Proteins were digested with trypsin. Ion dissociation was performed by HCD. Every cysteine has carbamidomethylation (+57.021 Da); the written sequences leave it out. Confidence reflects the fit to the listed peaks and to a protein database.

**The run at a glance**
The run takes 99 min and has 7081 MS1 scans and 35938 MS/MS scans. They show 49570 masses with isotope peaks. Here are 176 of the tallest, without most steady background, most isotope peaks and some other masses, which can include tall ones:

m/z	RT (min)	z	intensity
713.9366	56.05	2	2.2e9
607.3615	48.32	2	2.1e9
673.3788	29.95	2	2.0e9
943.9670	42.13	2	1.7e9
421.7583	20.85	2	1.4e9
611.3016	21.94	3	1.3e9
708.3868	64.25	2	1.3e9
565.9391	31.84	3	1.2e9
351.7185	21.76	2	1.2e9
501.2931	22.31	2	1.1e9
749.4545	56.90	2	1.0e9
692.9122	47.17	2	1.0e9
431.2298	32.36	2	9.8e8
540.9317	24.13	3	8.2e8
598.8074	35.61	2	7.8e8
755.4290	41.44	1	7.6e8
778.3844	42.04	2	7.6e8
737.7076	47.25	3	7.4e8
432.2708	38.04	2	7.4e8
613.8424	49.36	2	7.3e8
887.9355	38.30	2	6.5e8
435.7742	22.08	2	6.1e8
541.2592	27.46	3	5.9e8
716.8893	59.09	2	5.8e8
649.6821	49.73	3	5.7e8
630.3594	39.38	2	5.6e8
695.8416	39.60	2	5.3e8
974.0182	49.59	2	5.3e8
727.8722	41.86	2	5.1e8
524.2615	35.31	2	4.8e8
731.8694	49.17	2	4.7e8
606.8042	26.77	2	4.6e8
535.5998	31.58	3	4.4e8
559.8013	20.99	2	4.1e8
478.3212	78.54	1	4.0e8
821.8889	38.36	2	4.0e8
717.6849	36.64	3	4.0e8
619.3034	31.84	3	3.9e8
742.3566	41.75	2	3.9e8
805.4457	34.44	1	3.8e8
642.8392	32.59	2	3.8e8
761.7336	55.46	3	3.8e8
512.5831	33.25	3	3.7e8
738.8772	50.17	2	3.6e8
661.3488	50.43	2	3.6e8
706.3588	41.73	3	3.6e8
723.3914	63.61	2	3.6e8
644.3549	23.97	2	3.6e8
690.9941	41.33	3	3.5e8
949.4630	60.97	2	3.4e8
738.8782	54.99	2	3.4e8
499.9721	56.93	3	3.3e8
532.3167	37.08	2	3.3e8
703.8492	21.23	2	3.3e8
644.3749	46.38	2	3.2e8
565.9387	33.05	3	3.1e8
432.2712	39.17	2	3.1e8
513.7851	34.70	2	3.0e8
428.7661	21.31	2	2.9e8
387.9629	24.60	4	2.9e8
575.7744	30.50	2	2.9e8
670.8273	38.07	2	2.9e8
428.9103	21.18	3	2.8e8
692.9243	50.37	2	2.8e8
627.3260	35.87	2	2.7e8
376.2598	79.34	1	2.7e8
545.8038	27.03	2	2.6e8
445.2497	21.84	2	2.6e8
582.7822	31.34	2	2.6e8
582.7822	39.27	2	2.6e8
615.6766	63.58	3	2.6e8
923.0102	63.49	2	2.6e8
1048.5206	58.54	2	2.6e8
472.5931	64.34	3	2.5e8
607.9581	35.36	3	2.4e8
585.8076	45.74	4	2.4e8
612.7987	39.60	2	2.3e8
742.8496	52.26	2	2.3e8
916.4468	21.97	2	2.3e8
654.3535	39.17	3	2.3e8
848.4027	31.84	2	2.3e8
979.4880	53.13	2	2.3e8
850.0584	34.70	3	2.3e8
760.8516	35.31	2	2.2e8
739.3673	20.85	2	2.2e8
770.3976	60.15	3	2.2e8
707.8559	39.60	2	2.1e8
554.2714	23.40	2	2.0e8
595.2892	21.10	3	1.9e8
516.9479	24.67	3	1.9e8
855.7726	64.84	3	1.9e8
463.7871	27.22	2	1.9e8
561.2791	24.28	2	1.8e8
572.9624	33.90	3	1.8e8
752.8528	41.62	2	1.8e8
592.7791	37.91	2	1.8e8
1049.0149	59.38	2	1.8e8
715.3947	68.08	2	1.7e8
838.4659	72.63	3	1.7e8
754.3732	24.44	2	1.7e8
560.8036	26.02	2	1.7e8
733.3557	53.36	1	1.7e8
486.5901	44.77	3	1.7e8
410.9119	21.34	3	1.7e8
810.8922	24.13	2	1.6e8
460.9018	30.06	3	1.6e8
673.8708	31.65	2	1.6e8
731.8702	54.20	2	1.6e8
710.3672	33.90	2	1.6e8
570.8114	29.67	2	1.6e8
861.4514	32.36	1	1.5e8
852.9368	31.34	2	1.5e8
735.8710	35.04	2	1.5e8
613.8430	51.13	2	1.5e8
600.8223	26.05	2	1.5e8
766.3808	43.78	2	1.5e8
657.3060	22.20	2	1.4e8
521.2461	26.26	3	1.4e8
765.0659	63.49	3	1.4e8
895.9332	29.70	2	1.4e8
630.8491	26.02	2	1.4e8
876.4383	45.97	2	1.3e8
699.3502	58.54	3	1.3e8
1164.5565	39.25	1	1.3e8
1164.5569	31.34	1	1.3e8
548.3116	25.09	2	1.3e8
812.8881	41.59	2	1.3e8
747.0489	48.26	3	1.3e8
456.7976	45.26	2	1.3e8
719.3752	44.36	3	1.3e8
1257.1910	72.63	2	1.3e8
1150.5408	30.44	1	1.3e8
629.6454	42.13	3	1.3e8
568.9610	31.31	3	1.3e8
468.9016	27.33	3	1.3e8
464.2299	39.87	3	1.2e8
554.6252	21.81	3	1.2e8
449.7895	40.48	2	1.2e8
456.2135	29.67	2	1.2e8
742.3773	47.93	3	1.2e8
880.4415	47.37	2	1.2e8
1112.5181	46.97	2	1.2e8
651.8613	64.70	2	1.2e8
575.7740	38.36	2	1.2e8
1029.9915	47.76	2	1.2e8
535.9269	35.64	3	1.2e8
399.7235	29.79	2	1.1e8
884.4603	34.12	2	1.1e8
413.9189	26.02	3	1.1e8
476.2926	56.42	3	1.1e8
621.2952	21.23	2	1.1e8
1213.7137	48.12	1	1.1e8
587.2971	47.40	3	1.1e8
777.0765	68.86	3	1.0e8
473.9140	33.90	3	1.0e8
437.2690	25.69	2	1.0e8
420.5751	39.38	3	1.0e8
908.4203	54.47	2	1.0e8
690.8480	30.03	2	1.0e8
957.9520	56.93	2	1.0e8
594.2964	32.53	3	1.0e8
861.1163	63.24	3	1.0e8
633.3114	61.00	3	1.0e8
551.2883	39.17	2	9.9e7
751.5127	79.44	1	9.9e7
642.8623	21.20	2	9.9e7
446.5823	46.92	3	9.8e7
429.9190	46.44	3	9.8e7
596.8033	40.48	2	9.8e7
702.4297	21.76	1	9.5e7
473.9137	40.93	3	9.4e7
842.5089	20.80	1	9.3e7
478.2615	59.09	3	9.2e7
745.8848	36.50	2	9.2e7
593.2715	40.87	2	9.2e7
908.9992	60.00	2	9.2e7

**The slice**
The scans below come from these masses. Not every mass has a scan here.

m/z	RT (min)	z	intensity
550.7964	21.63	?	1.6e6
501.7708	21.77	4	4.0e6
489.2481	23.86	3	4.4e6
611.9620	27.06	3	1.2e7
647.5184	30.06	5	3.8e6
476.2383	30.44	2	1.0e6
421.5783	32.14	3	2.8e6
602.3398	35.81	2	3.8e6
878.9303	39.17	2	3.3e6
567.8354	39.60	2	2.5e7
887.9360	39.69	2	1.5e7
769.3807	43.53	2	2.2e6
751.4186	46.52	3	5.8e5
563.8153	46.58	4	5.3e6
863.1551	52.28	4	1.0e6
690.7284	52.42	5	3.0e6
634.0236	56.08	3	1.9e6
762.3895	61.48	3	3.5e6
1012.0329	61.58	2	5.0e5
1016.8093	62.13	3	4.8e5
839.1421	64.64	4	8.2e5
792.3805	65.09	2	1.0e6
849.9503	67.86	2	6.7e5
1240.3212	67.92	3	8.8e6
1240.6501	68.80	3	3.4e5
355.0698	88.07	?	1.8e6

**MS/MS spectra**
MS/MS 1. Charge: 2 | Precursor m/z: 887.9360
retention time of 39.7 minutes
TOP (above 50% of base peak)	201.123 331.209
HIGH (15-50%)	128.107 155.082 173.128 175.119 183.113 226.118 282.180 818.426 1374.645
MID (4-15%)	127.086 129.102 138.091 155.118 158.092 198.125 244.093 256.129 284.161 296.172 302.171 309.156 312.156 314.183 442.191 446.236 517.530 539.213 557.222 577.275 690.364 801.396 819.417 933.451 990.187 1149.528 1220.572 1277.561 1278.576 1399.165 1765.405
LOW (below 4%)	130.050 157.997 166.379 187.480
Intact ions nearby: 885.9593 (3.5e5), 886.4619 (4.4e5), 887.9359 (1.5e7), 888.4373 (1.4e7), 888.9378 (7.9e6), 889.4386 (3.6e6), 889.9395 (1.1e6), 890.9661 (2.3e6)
Leading candidate: VTVTPGATDDQIMDGVR (confident, 99%)
Fragment matches: [(175.119, "y1"), (331.209, "y3"), (446.236, "y4"), (577.275, "y5"), (690.364, "y6"), (818.426, "y7"), (933.451, "y8"), (1149.528, "y10"), (1220.572, "y11"), (1277.561, "y12"), (1374.645, "y13"), (201.123, "b2"), (158.092, "y1-NH3"), (314.183, "y3-NH3"), (801.396, "y7-NH3"), (183.113, "b2-H2O"), (282.180, "b3-H2O"), (173.128, "a2"), (127.086, "internal PG-CO"), (155.082, "internal PG"), (226.118, "internal PGA"), (244.093, "internal DQ"), (256.129, "internal TPG"), (284.161, "internal TVT-H2O"), (302.171, "internal TVT"), (557.222, "internal PGATDD")]

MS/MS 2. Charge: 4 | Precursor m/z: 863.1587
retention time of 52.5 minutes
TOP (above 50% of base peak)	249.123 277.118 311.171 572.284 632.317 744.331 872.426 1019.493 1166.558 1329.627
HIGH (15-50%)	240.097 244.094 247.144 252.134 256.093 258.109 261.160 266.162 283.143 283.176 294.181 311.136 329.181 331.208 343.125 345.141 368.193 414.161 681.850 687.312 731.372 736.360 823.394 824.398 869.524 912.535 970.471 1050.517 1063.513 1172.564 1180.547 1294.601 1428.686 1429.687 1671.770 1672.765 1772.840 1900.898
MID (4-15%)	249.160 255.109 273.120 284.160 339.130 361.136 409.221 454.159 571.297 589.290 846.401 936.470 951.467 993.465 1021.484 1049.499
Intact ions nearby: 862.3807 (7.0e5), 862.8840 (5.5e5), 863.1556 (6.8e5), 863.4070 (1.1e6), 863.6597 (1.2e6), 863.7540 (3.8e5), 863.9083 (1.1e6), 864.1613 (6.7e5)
Leading candidate: NTIFESGTDAAFASHKTNEVYFFKGDYYAR (probable, 90%)
Fragment matches: [(409.221, "y3"), (572.284, "y4"), (687.312, "y5"), (744.331, "y6"), (872.426, "y7"), (1019.493, "y8"), (1166.558, "y9"), (1329.627, "y10"), (1428.686, "y11"), (1671.770, "y13"), (1772.840, "y14"), (1900.898, "y15"), (329.181, "b3"), (311.171, "b3-H2O"), (258.109, "internal DAA"), (345.141, "internal TNE"), (361.136, "internal SGTD"), (1429.687, "y11 13C"), (1672.765, "y13 13C")]

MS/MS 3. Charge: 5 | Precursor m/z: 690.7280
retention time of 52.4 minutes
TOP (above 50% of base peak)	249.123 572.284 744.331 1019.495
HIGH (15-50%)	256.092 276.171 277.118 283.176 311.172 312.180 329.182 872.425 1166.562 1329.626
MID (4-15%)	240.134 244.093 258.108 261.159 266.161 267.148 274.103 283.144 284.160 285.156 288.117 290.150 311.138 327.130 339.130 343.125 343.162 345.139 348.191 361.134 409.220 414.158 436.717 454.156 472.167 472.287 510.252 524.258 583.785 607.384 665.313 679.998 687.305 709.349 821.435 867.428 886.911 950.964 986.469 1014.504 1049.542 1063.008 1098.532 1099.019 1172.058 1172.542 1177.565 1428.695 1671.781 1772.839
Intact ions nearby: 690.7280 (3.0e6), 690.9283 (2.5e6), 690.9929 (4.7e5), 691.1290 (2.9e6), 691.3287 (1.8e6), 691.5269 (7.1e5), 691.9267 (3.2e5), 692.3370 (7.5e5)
Same neutral mass as scan 2, in a different charge state and at about the same time. The peaks in common include scan 2's y6, y7, y8, y9, y10, y11, y13 and y14.
Leading candidate: NTIFESGTDAAFASHKTNEVYFFKGDYYAR (confident, 99%)
Fragment matches: [(409.220, "y3"), (572.284, "y4"), (687.305, "y5"), (744.331, "y6"), (872.425, "y7"), (436.717, "y7++"), (1019.495, "y8"), (510.252, "y8++"), (1166.562, "y9"), (583.785, "y9++"), (1329.626, "y10"), (665.313, "y10++"), (1428.695, "y11"), (1671.781, "y13"), (1772.839, "y14"), (886.911, "y14++"), (950.964, "y15++"), (679.998, "y16+++"), (1063.008, "y17++"), (1098.532, "y18++"), (1172.058, "y19++"), (329.182, "b3"), (311.172, "b3-H2O"), (244.093, "internal NE"), (249.123, "internal FE-CO"), (256.092, "internal ESG-H2O"), (258.108, "internal DAA"), (261.159, "internal IF"), (266.161, "internal HK"), (274.103, "internal ESG"), (276.171, "internal FK"), (277.118, "internal FE"), (283.144, "internal YF-CO"), (288.117, "internal TDA"), (290.150, "internal AAF"), (311.138, "internal YF"), (327.130, "internal TNE-H2O"), (343.162, "internal NEV"), (345.139, "internal TNE"), (361.134, "internal SGTD")]

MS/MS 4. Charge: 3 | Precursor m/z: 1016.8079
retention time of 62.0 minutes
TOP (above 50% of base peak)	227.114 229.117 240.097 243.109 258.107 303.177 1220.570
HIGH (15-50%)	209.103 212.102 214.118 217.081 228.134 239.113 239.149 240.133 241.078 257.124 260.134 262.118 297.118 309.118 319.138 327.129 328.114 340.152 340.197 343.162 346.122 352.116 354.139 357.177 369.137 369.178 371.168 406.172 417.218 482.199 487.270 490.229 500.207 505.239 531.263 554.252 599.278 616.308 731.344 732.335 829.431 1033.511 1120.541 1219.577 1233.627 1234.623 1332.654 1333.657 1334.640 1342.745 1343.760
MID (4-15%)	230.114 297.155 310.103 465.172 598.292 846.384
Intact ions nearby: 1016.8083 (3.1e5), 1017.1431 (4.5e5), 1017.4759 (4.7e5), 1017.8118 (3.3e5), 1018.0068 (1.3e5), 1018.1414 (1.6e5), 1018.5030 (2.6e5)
Leading candidate: GGQQEVESEEQKEGNSVLSGFNVEFLAH (probable, 90%)
Fragment matches: [(227.114, "y2"), (340.197, "y3"), (487.270, "y4"), (616.308, "y5"), (1033.511, "y9"), (1120.541, "y10"), (1233.627, "y11"), (243.109, "b3"), (371.168, "b4"), (500.207, "b5"), (599.278, "b6"), (209.103, "y2-H2O"), (354.139, "b4-NH3"), (482.199, "b5-H2O"), (319.138, "internal GFN"), (328.114, "internal ESE-H2O"), (343.162, "internal NVE"), (346.122, "internal ESE"), (357.177, "internal QEV"), (406.172, "internal SGFN"), (490.229, "internal FNVE"), (1234.623, "y11 13C")]

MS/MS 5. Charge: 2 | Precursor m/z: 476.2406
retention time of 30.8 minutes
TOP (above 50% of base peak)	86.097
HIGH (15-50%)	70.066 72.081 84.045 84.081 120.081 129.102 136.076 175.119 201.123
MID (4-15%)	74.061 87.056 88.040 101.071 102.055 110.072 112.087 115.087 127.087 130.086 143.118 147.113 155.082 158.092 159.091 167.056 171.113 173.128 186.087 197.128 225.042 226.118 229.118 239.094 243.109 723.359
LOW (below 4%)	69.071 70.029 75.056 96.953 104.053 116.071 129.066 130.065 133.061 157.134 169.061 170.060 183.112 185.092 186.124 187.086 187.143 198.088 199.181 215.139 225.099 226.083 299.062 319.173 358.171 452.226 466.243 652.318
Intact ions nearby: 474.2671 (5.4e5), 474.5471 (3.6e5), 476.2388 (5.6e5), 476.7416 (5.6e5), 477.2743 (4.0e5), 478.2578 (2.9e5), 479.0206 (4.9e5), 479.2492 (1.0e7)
Leading candidate: IDAWFGSR (possible, 55%)
Fragment matches: [(175.119, "y1"), (319.173, "y3"), (466.243, "y4"), (652.318, "y5"), (723.359, "y6"), (229.118, "b2"), (158.092, "y1-NH3"), (201.123, "a2"), (86.097, "imm L/I"), (88.040, "imm D"), (112.087, "imm R-NH3"), (120.081, "imm F"), (159.091, "imm W")]

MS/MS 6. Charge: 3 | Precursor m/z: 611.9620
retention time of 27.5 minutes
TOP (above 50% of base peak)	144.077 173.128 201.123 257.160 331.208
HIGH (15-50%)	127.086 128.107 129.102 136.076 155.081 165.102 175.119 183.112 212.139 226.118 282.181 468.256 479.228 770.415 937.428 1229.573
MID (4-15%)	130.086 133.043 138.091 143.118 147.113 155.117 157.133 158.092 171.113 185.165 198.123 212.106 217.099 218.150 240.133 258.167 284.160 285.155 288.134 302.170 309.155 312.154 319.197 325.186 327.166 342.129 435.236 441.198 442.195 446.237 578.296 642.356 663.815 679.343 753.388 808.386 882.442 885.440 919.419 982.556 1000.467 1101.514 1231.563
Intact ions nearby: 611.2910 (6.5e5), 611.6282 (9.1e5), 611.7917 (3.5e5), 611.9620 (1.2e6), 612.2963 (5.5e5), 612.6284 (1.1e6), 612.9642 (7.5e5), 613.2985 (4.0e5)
Leading candidate: unknown

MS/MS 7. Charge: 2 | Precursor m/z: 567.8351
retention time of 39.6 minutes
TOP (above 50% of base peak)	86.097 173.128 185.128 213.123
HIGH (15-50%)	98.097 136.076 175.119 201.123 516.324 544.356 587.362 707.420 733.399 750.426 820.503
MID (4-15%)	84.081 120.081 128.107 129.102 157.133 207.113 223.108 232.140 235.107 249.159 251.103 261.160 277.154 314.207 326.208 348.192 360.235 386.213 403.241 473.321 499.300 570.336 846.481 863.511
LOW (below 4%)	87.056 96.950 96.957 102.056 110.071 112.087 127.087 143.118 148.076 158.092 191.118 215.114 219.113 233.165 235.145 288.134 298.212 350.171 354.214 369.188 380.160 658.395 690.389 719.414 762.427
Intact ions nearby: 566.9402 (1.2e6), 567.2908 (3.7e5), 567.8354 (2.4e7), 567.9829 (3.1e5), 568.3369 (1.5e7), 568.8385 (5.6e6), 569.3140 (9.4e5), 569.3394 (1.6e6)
Leading candidate: NSIIYALKGR (possible, 50%) or NSILYALKGR (possible, 50%)
The I/L forms fit the peaks equally well.
Fragment matches (best match): [(175.119, "y1"), (232.140, "y2"), (360.235, "y3"), (473.321, "y4"), (544.356, "y5"), (707.420, "y6"), (354.214, "y6++"), (820.503, "y7"), (158.092, "y1-NH3"), (215.114, "y2-NH3"), (690.389, "y6-NH3"), (87.056, "a1"), (314.207, "internal SII"), (348.192, "internal IYA"), (84.081, "imm K-NH3"), (86.097, "imm L/I"), (112.087, "imm R-NH3"), (136.076, "imm Y")]

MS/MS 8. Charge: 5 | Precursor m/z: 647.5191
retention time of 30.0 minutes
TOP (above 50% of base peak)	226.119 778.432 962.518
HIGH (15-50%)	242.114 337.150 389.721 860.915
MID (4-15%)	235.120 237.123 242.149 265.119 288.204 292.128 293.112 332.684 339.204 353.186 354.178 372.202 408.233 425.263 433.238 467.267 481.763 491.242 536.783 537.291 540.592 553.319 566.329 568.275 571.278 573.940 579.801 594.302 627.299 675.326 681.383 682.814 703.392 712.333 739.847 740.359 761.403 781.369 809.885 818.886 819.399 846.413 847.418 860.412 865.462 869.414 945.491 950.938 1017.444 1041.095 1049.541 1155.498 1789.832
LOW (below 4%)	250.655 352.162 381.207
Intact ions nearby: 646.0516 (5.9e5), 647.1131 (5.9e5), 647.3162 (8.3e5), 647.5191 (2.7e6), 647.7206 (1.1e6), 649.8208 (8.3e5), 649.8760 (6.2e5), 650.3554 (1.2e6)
Leading candidate: PQIQVHSSATHYETGTYHQPSPQQRSLR (probable, 90%)
Fragment matches: [(288.204, "y2"), (226.119, "b2"), (339.204, "b3"), (467.267, "b4"), (566.329, "b5"), (703.392, "b6"), (1049.541, "b10"), (675.326, "b12++"), (739.847, "b13++"), (818.886, "b15++"), (869.414, "b16++"), (950.938, "b17++"), (819.399, "y14-NH3++"), (860.412, "b8-NH3"), (781.369, "b14-H2O++"), (809.885, "b15-H2O++"), (860.915, "b16-NH3++"), (354.178, "internal PQQ"), (372.202, "internal QRS")]

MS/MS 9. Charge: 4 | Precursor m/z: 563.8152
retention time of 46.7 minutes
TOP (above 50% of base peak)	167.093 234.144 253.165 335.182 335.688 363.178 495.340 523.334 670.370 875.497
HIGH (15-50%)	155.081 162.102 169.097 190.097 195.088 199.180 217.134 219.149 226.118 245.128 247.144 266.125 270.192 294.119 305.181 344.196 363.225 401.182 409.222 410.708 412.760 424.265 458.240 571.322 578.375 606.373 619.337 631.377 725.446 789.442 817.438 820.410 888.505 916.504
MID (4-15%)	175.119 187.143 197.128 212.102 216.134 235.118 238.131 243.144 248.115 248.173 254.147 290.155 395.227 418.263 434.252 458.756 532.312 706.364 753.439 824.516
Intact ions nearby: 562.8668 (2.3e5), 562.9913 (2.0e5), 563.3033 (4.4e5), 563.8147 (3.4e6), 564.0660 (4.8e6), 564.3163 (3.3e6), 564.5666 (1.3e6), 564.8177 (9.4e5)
Leading candidate: LRPGVM(ox)FVVPAGHPFVNIASK (confident, 99%)
Fragment matches: [(234.144, "y2"), (305.181, "y3"), (418.263, "y4"), (532.312, "y5"), (631.377, "y6"), (875.497, "y8"), (619.337, "y12++"), (270.192, "b2"), (424.265, "b4"), (523.334, "b5"), (670.370, "b6"), (335.688, "b6++"), (817.438, "b7"), (409.222, "b7++"), (916.504, "b8"), (458.756, "b8++"), (216.134, "y2-H2O"), (253.165, "b2-NH3"), (175.119, "b3-H2O++"), (606.373, "b6-CH4SO"), (753.439, "b7-CH4SO"), (495.340, "a5"), (789.442, "a7"), (888.505, "a8"), (155.081, "internal PG"), (167.093, "internal GH-CO"), (169.097, "internal PA"), (195.088, "internal GH"), (197.128, "internal VP"), (217.134, "internal PF-CO"), (219.149, "internal FV-CO"), (226.118, "internal PAG"), (235.118, "internal HP"), (245.128, "internal PF"), (247.144, "internal FV"), (266.125, "internal AGH"), (344.196, "internal PFV"), (363.178, "internal PAGH"), (401.182, "internal PGVM(ox)"), (458.240, "internal PFVN"), (571.322, "internal PFVNI")]

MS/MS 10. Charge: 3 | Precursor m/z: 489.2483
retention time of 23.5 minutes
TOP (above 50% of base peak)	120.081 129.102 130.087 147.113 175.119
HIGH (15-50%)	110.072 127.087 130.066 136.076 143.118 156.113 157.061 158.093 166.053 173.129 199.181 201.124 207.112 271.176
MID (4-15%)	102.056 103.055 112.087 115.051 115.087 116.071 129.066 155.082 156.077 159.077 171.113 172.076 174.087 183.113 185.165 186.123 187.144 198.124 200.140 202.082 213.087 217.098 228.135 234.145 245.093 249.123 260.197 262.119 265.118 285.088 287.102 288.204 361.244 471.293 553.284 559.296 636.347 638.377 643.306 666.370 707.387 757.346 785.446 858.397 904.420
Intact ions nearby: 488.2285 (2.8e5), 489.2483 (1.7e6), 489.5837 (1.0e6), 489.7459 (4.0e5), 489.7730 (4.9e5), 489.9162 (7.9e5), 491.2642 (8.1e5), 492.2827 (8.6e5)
Leading candidate: NSFNLEREDTIK (probable, 90%)
Fragment matches: [(147.113, "y1"), (260.197, "y2"), (361.244, "y3"), (559.296, "y9++"), (202.082, "b2"), (129.102, "y1-H2O"), (130.087, "y1-NH3"), (174.087, "a2"), (102.056, "imm E"), (112.087, "imm R-NH3"), (120.081, "imm F")]

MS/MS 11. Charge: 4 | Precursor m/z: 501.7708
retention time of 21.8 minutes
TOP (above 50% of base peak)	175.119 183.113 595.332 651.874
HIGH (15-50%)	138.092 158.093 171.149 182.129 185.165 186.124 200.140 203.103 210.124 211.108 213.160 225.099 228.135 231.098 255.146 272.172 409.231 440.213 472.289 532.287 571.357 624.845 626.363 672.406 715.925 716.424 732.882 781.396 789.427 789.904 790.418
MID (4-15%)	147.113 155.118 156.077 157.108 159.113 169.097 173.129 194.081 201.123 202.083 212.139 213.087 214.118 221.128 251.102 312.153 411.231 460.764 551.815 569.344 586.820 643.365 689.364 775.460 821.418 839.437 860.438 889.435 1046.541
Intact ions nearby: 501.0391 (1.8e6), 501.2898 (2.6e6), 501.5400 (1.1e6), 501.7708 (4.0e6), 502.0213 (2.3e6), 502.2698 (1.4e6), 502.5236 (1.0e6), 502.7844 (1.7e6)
Leading candidate: VQVVNSEGKSVFNGEVRR (probable, 90%)
Fragment matches: [(175.119, "y1"), (532.287, "y9++"), (624.845, "y11++"), (689.364, "y12++"), (732.882, "y13++"), (789.904, "y14++"), (839.437, "y15++"), (228.135, "b2"), (157.108, "y1-H2O"), (158.093, "y1-NH3"), (860.438, "y7-NH3"), (1046.541, "y9-NH3"), (781.396, "y14-NH3++"), (210.124, "b2-H2O"), (211.108, "b2-NH3"), (200.140, "a2")]
Probably mixed in: VLYGPTPVR (2+, m/z 501.29): b2 213.160, y4 472.289, y5 569.344, y6 626.363, y7 789.427

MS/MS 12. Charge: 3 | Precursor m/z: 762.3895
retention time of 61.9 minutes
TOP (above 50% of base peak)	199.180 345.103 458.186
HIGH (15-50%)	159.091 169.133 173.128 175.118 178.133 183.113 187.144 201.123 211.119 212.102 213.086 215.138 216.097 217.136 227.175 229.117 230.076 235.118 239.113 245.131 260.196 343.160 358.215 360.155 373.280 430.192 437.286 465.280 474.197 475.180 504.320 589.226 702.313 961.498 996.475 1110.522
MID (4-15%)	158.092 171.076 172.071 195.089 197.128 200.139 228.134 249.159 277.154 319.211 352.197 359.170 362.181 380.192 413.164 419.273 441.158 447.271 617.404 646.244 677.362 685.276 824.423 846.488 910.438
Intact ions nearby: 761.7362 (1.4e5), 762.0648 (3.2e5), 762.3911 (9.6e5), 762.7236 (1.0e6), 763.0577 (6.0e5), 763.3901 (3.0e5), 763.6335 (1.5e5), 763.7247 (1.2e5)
Leading candidate: unknown

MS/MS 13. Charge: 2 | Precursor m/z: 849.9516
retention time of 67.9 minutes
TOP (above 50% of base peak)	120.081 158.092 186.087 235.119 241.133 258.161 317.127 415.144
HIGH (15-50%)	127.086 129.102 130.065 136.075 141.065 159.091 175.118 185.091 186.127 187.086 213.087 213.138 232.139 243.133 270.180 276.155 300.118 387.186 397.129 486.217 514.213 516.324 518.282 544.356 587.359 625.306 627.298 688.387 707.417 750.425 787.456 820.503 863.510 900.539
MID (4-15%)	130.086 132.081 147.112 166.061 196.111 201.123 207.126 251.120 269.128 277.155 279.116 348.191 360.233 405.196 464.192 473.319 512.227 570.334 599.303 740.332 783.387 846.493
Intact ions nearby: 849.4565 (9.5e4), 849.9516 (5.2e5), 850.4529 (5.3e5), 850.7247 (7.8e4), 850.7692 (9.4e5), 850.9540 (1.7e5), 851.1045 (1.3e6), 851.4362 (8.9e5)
Leading candidate: WVPDSDVIVGLLEEK (possible, 50%) or WVPDSDVIVGILEEK (possible, 50%)
The I/L forms fit the peaks equally well.
Fragment matches (best match): [(147.112, "y1"), (276.155, "y2"), (405.196, "y3"), (518.282, "y4"), (688.387, "y6"), (787.456, "y7"), (900.539, "y8"), (129.102, "y1-H2O"), (130.086, "y1-NH3"), (387.186, "y3-H2O"), (258.161, "a2"), (159.091, "imm W")]

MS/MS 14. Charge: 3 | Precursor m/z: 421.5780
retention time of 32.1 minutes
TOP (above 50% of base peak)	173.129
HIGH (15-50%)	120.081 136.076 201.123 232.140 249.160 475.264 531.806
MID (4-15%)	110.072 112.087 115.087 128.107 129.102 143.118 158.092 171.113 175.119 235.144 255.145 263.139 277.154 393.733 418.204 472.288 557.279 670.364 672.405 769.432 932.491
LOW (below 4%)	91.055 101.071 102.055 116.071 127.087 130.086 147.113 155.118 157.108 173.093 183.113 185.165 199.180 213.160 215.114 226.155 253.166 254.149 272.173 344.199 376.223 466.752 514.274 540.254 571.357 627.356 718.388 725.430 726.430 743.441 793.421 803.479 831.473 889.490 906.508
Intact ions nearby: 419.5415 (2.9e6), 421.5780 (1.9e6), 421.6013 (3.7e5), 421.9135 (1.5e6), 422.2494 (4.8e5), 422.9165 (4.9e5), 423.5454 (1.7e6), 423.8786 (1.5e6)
Leading candidate: SLYIVRNELR (likely, 80%) or SLIYVRNELR (unlikely, 10%)
The order of two neighbouring residues is in doubt.
Fragment matches (best match): [(175.119, "y1"), (344.199, "y5++"), (393.733, "y6++"), (531.806, "y8++"), (201.123, "b2"), (157.108, "y1-H2O"), (158.092, "y1-NH3"), (670.364, "y5-NH3"), (769.432, "y6-NH3"), (183.113, "b2-H2O"), (173.129, "a2"), (185.165, "internal IV-CO"), (213.160, "internal IV"), (249.160, "internal LY-CO"), (277.154, "internal LY"), (376.223, "internal YIV"), (102.055, "imm E"), (112.087, "imm R-NH3"), (136.076, "imm Y")]

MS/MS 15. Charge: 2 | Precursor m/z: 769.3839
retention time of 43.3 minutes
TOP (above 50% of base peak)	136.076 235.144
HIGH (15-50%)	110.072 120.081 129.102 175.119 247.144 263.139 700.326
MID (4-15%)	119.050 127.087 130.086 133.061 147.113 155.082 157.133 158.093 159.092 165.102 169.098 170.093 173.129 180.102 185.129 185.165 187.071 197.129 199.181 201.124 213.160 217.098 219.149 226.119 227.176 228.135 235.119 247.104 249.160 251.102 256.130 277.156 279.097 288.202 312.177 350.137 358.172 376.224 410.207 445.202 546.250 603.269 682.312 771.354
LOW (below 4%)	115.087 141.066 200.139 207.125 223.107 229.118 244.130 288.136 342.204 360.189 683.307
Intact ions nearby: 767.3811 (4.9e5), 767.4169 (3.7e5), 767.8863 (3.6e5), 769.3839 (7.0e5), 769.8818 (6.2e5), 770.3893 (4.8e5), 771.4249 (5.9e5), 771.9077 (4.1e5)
Leading candidate: YVLLDYAPGTSND(-h2o)K (probable, 90%)
Fragment matches: [(147.113, "y1"), (244.130, "y2"), (358.172, "y3"), (445.202, "y4"), (546.250, "y5"), (603.269, "y6"), (700.326, "y7"), (771.354, "y8"), (263.139, "b2"), (376.224, "b3"), (129.102, "y1-H2O"), (130.086, "y1-NH3"), (226.119, "y2-H2O"), (682.312, "y7-H2O"), (683.307, "y7-NH3"), (235.144, "a2"), (127.087, "internal PG-CO"), (155.082, "internal PG"), (169.098, "internal AP"), (185.165, "internal VL-CO"), (199.181, "internal LL-CO"), (201.124, "internal LD-CO"), (213.160, "internal VL"), (227.176, "internal LL"), (229.118, "internal LD"), (251.102, "internal DY-CO"), (256.130, "internal PGT"), (279.097, "internal DY"), (342.204, "internal LLD"), (350.137, "internal DYA"), (136.076, "imm Y")]

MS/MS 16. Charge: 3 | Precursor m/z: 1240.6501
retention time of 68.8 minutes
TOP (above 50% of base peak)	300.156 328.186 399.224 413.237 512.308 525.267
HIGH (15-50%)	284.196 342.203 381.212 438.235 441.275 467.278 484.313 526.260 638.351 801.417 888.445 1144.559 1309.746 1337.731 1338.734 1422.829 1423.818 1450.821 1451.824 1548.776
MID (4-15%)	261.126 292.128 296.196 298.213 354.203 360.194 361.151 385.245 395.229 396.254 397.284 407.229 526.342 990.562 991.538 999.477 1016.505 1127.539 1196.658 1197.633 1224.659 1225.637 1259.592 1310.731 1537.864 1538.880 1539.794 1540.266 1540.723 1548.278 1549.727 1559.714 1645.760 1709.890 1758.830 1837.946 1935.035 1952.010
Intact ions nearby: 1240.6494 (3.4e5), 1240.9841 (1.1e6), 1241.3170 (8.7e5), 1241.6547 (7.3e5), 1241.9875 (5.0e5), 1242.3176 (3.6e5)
Leading candidate: VLDLAIPVNRPGQLQSFLLSGNQN(deam)QQSYLSGFSK (probable, 85%)
Fragment matches: [(381.212, "y3"), (438.235, "y4"), (525.267, "y5"), (638.351, "y6"), (801.417, "y7"), (888.445, "y8"), (1016.505, "y9"), (1144.559, "y10"), (1259.592, "y11"), (1758.830, "y16"), (1548.278, "y28++"), (328.186, "b3"), (441.275, "b4"), (512.308, "b5"), (999.477, "y9-NH3"), (1127.539, "y10-NH3"), (484.313, "a5"), (292.128, "internal SGF"), (298.213, "internal LAI"), (300.156, "internal DLA"), (342.203, "internal LDL"), (413.237, "internal LDLA"), (1548.776, "y28++ 13C")]

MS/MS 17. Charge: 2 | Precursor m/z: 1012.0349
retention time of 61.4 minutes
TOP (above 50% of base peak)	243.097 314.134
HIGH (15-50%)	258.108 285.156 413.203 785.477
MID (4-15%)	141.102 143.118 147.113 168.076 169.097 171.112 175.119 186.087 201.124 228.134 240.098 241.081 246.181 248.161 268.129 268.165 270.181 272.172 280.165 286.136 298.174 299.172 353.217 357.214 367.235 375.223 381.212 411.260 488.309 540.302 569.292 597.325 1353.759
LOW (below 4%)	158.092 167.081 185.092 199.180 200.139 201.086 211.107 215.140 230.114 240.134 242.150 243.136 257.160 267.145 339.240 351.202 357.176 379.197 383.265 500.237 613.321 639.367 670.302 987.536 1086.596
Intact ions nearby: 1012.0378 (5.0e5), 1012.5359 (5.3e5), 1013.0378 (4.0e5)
Leading candidate: (ac)-AEAVQEPAVVSDPSLIEVK (confident, 99%)
Fragment matches: [(147.113, "y1"), (246.181, "y2"), (375.223, "y3"), (488.309, "y4"), (785.477, "y7"), (987.536, "y9"), (1086.596, "y10"), (1353.759, "y13"), (243.097, "b2"), (314.134, "b3"), (413.203, "b4"), (670.302, "b6"), (357.214, "y3-H2O"), (286.136, "a3"), (141.102, "internal PA-CO"), (143.118, "internal AV-CO"), (167.081, "internal PS-H2O"), (169.097, "internal PA"), (171.112, "internal AV"), (185.092, "internal PS"), (200.139, "internal VQ-CO"), (201.086, "internal EA"), (201.124, "internal SL"), (215.140, "internal IE-CO"), (228.134, "internal VQ"), (230.114, "internal QE-CO"), (240.098, "internal QE-H2O"), (243.136, "internal IE"), (258.108, "internal QE"), (268.165, "internal PAV"), (270.181, "internal AVV"), (280.165, "internal PSL-H2O"), (298.174, "internal PSL"), (299.172, "internal AVQ"), (357.176, "internal VQE"), (367.235, "internal PAVV"), (411.260, "internal PSLI"), (540.302, "internal PSLIE"), (569.292, "internal PAVVSD"), (639.367, "internal PSLIEV")]

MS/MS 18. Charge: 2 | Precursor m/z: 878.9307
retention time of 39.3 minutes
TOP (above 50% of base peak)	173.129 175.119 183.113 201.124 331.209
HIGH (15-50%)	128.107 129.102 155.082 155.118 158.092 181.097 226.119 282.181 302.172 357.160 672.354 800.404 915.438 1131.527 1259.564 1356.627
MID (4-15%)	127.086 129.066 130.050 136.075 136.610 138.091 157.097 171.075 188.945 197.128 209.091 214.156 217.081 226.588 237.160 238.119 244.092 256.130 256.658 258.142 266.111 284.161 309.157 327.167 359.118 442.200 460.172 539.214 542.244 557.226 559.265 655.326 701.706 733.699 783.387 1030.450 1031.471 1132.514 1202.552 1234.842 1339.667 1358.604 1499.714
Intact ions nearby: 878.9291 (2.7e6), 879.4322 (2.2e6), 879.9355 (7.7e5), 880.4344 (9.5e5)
Compared with scan 1, this peptide measures about 18.01 Da lighter. The peaks in common include that scan's b2, y1 and y3. Shifted by that mass: scan 1's y5 to 559.265, y6 to 672.354, y7 to 800.404, y8 to 915.438, y10 to 1131.527.
Leading candidate: VTVTPGATDDQIMD(-h2o)GVR (probable, 85%)
Fragment matches: [(175.119, "y1"), (331.209, "y3"), (559.265, "y5"), (672.354, "y6"), (800.404, "y7"), (915.438, "y8"), (1030.450, "y9"), (1131.527, "y10"), (1202.552, "y11"), (1259.564, "y12"), (1356.627, "y13"), (201.124, "b2"), (158.092, "y1-NH3"), (542.244, "y5-NH3"), (655.326, "y6-NH3"), (783.387, "y7-NH3"), (183.113, "b2-H2O"), (282.181, "b3-H2O"), (173.129, "a2"), (127.086, "internal PG-CO"), (129.066, "internal GA"), (129.102, "internal GV-CO"), (155.082, "internal PG"), (157.097, "internal GV"), (217.081, "internal TD"), (226.119, "internal PGA"), (238.119, "internal TPG-H2O"), (244.092, "internal DQ"), (256.130, "internal TPG"), (284.161, "internal TVT-H2O"), (302.172, "internal TVT"), (327.167, "internal TPGA"), (359.118, "internal DDQ")]

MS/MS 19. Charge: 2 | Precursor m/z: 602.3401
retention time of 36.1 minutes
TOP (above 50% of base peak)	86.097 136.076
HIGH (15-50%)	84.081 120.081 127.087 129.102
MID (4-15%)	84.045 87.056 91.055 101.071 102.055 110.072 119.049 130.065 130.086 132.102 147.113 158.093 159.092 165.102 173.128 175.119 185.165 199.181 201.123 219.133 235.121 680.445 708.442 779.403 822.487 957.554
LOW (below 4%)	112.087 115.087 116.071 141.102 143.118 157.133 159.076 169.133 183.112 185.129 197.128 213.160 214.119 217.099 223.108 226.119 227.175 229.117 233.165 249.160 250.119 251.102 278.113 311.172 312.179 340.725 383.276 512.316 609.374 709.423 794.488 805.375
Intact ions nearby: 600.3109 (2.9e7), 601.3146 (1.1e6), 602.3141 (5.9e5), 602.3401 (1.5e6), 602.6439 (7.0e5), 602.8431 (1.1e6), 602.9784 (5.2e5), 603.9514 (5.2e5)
Leading candidate: ILREPVNYSI (confident, 99%)
Fragment matches: [(132.102, "y1"), (219.133, "y2"), (227.175, "b2"), (383.276, "b3"), (512.316, "b4"), (609.374, "b5"), (708.442, "b6"), (822.487, "b7"), (201.123, "y2-H2O"), (199.181, "a2"), (680.445, "a6"), (794.488, "a7"), (311.172, "internal PVN"), (84.045, "imm E-H2O"), (86.097, "imm L/I"), (87.056, "imm N"), (102.055, "imm E"), (112.087, "imm R-NH3"), (136.076, "imm Y")]

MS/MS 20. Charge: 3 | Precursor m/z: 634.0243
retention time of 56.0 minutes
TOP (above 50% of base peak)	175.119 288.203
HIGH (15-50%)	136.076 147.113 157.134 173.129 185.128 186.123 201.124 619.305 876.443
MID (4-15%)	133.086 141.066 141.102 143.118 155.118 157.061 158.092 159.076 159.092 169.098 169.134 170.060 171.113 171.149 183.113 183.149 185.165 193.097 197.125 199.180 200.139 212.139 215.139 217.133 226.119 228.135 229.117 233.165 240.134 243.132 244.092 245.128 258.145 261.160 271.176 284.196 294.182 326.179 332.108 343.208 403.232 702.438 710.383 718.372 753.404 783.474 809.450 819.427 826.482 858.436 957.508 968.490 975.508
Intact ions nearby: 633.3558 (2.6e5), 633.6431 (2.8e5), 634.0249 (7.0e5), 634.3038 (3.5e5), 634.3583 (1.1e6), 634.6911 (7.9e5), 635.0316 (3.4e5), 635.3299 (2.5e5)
Leading candidate: GKEGK(carb)LAVVVGTVTDDIR (possible, 40%) or GKEGK(carb)IAVVVGTVTDDIR (possible, 40%)
The I/L forms fit the peaks equally well.
Fragment matches (best match): [(175.119, "y1"), (288.203, "y2"), (403.232, "y3"), (619.305, "y5"), (718.372, "y6"), (819.427, "y7"), (876.443, "y8"), (975.508, "y9"), (186.123, "b2"), (826.482, "b8"), (158.092, "y1-NH3"), (271.176, "y2-NH3"), (858.436, "y8-H2O"), (957.508, "y9-H2O"), (169.098, "b2-NH3"), (710.383, "b7-NH3"), (809.450, "b8-NH3"), (141.066, "internal GT-H2O"), (143.118, "internal AV-CO"), (157.134, "internal LA-CO"), (159.076, "internal GT"), (171.113, "internal AV"), (173.129, "internal TV-CO"), (183.113, "internal TV-H2O"), (185.128, "internal LA"), (201.124, "internal TV"), (229.117, "internal DI"), (240.134, "internal KE-H2O"), (258.145, "internal KE"), (284.196, "internal LAV"), (332.108, "internal TDD")]

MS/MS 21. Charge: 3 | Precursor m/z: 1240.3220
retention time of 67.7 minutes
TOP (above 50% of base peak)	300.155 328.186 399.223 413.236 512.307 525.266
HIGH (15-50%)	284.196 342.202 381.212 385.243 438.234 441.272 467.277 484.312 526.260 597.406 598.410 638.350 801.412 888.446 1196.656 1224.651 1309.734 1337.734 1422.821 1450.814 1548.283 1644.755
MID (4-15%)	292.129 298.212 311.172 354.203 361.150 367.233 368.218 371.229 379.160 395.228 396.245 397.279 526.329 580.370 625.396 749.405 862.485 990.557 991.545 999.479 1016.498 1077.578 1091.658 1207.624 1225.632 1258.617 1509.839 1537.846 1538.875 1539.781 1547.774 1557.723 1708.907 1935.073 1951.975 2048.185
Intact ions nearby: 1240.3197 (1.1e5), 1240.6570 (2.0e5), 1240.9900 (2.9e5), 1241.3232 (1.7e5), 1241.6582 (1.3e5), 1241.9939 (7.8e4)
Relative to scan 16, this peptide measures about 0.98 Da lighter. Shared peaks include scan 16's b5, y3, y4, y5, y6, y7, y8 and y9. Shifted by that mass, divided by the ion's charge: scan 16's y11 to 1258.617, y28++ to 1547.774.
Leading candidate: VLDLAIPVNRPGQLQSFLLSGNQNQQSYLSGFSK (probable, 90%)
Fragment matches: [(381.212, "y3"), (438.234, "y4"), (525.266, "y5"), (638.350, "y6"), (801.412, "y7"), (888.446, "y8"), (1016.498, "y9"), (1258.617, "y11"), (1557.723, "y14"), (1644.755, "y15"), (1547.774, "y28++"), (328.186, "b3"), (441.272, "b4"), (512.307, "b5"), (625.396, "b6"), (1091.658, "b10"), (999.479, "y9-NH3"), (484.312, "a5"), (292.129, "internal SGF"), (298.212, "internal LAI"), (300.155, "internal DLA"), (311.172, "internal PVN"), (342.202, "internal LDL"), (361.150, "internal QSY-H2O"), (371.229, "internal LLSG"), (379.160, "internal QSY"), (413.236, "internal LDLA"), (1548.283, "y28++ 13C")]

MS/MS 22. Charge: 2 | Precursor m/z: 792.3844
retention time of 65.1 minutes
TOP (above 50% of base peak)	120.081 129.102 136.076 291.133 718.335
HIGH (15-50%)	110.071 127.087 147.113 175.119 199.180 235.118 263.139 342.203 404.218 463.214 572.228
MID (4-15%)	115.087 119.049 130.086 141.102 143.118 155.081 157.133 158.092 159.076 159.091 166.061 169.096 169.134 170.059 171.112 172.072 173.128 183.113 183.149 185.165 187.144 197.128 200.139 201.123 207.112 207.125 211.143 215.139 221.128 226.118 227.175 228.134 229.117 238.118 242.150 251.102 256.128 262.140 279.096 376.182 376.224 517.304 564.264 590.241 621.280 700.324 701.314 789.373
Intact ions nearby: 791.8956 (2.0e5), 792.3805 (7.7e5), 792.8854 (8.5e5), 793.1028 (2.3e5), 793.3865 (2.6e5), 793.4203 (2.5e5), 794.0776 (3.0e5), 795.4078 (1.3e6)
Leading candidate: (fo)-YVLLDYAPGTSNDK (probable, 90%)
Fragment matches: [(147.113, "y1"), (262.140, "y2"), (376.182, "y3"), (463.214, "y4"), (564.264, "y5"), (621.280, "y6"), (718.335, "y7"), (789.373, "y8"), (291.133, "b2"), (404.218, "b3"), (517.304, "b4"), (129.102, "y1-H2O"), (130.086, "y1-NH3"), (700.324, "y7-H2O"), (701.314, "y7-NH3"), (263.139, "a2"), (376.224, "a3"), (127.087, "internal PG-CO"), (141.102, "internal AP-CO"), (155.081, "internal PG"), (159.076, "internal GT"), (169.096, "internal AP"), (199.180, "internal LL-CO"), (201.123, "internal LD-CO"), (226.118, "internal APG"), (227.175, "internal LL"), (229.117, "internal LD"), (238.118, "internal PGT-H2O"), (251.102, "internal DY-CO"), (256.128, "internal PGT"), (279.096, "internal DY"), (342.203, "internal LLD"), (572.228, "internal PGTSND"), (136.076, "imm Y")]

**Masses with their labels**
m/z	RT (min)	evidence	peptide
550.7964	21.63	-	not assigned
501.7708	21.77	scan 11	VQVVNSEGKSVFNGEVRR
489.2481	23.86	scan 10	NSFNLEREDTIK
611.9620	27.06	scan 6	not assigned
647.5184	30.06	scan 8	PQIQVHSSATHYETGTYHQPSPQQRSLR
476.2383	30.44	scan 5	IDAWFGSR (uncertain)
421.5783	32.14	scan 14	SLYIVRNELR (uncertain)
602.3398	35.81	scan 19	ILREPVNYSI
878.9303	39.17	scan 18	VTVTPGATDDQIMD(-h2o)GVR
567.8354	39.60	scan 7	NSIIYALKGR (I or L uncertain)
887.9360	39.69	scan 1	VTVTPGATDDQIMDGVR
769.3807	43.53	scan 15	YVLLDYAPGTSND(-h2o)K
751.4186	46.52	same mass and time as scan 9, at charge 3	LRPGVM(ox)FVVPAGHPFVNIASK
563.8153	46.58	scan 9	LRPGVM(ox)FVVPAGHPFVNIASK
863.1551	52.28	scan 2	NTIFESGTDAAFASHKTNEVYFFKGDYYAR
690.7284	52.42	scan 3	NTIFESGTDAAFASHKTNEVYFFKGDYYAR
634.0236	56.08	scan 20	GKEGK(carb)LAVVVGTVTDDIR (only a guess)
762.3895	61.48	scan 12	not assigned
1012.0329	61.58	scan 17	(ac)-AEAVQEPAVVSDPSLIEVK
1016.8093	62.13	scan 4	GGQQEVESEEQKEGNSVLSGFNVEFLAH
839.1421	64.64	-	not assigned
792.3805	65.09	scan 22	(fo)-YVLLDYAPGTSNDK
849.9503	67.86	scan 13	WVPDSDVIVGLLEEK (I or L uncertain)
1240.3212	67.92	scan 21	VLDLAIPVNRPGQLQSFLLSGNQNQQSYLSGFSK
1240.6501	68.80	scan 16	VLDLAIPVNRPGQLQSFLLSGNQN(deam)QQSYLSGFSK
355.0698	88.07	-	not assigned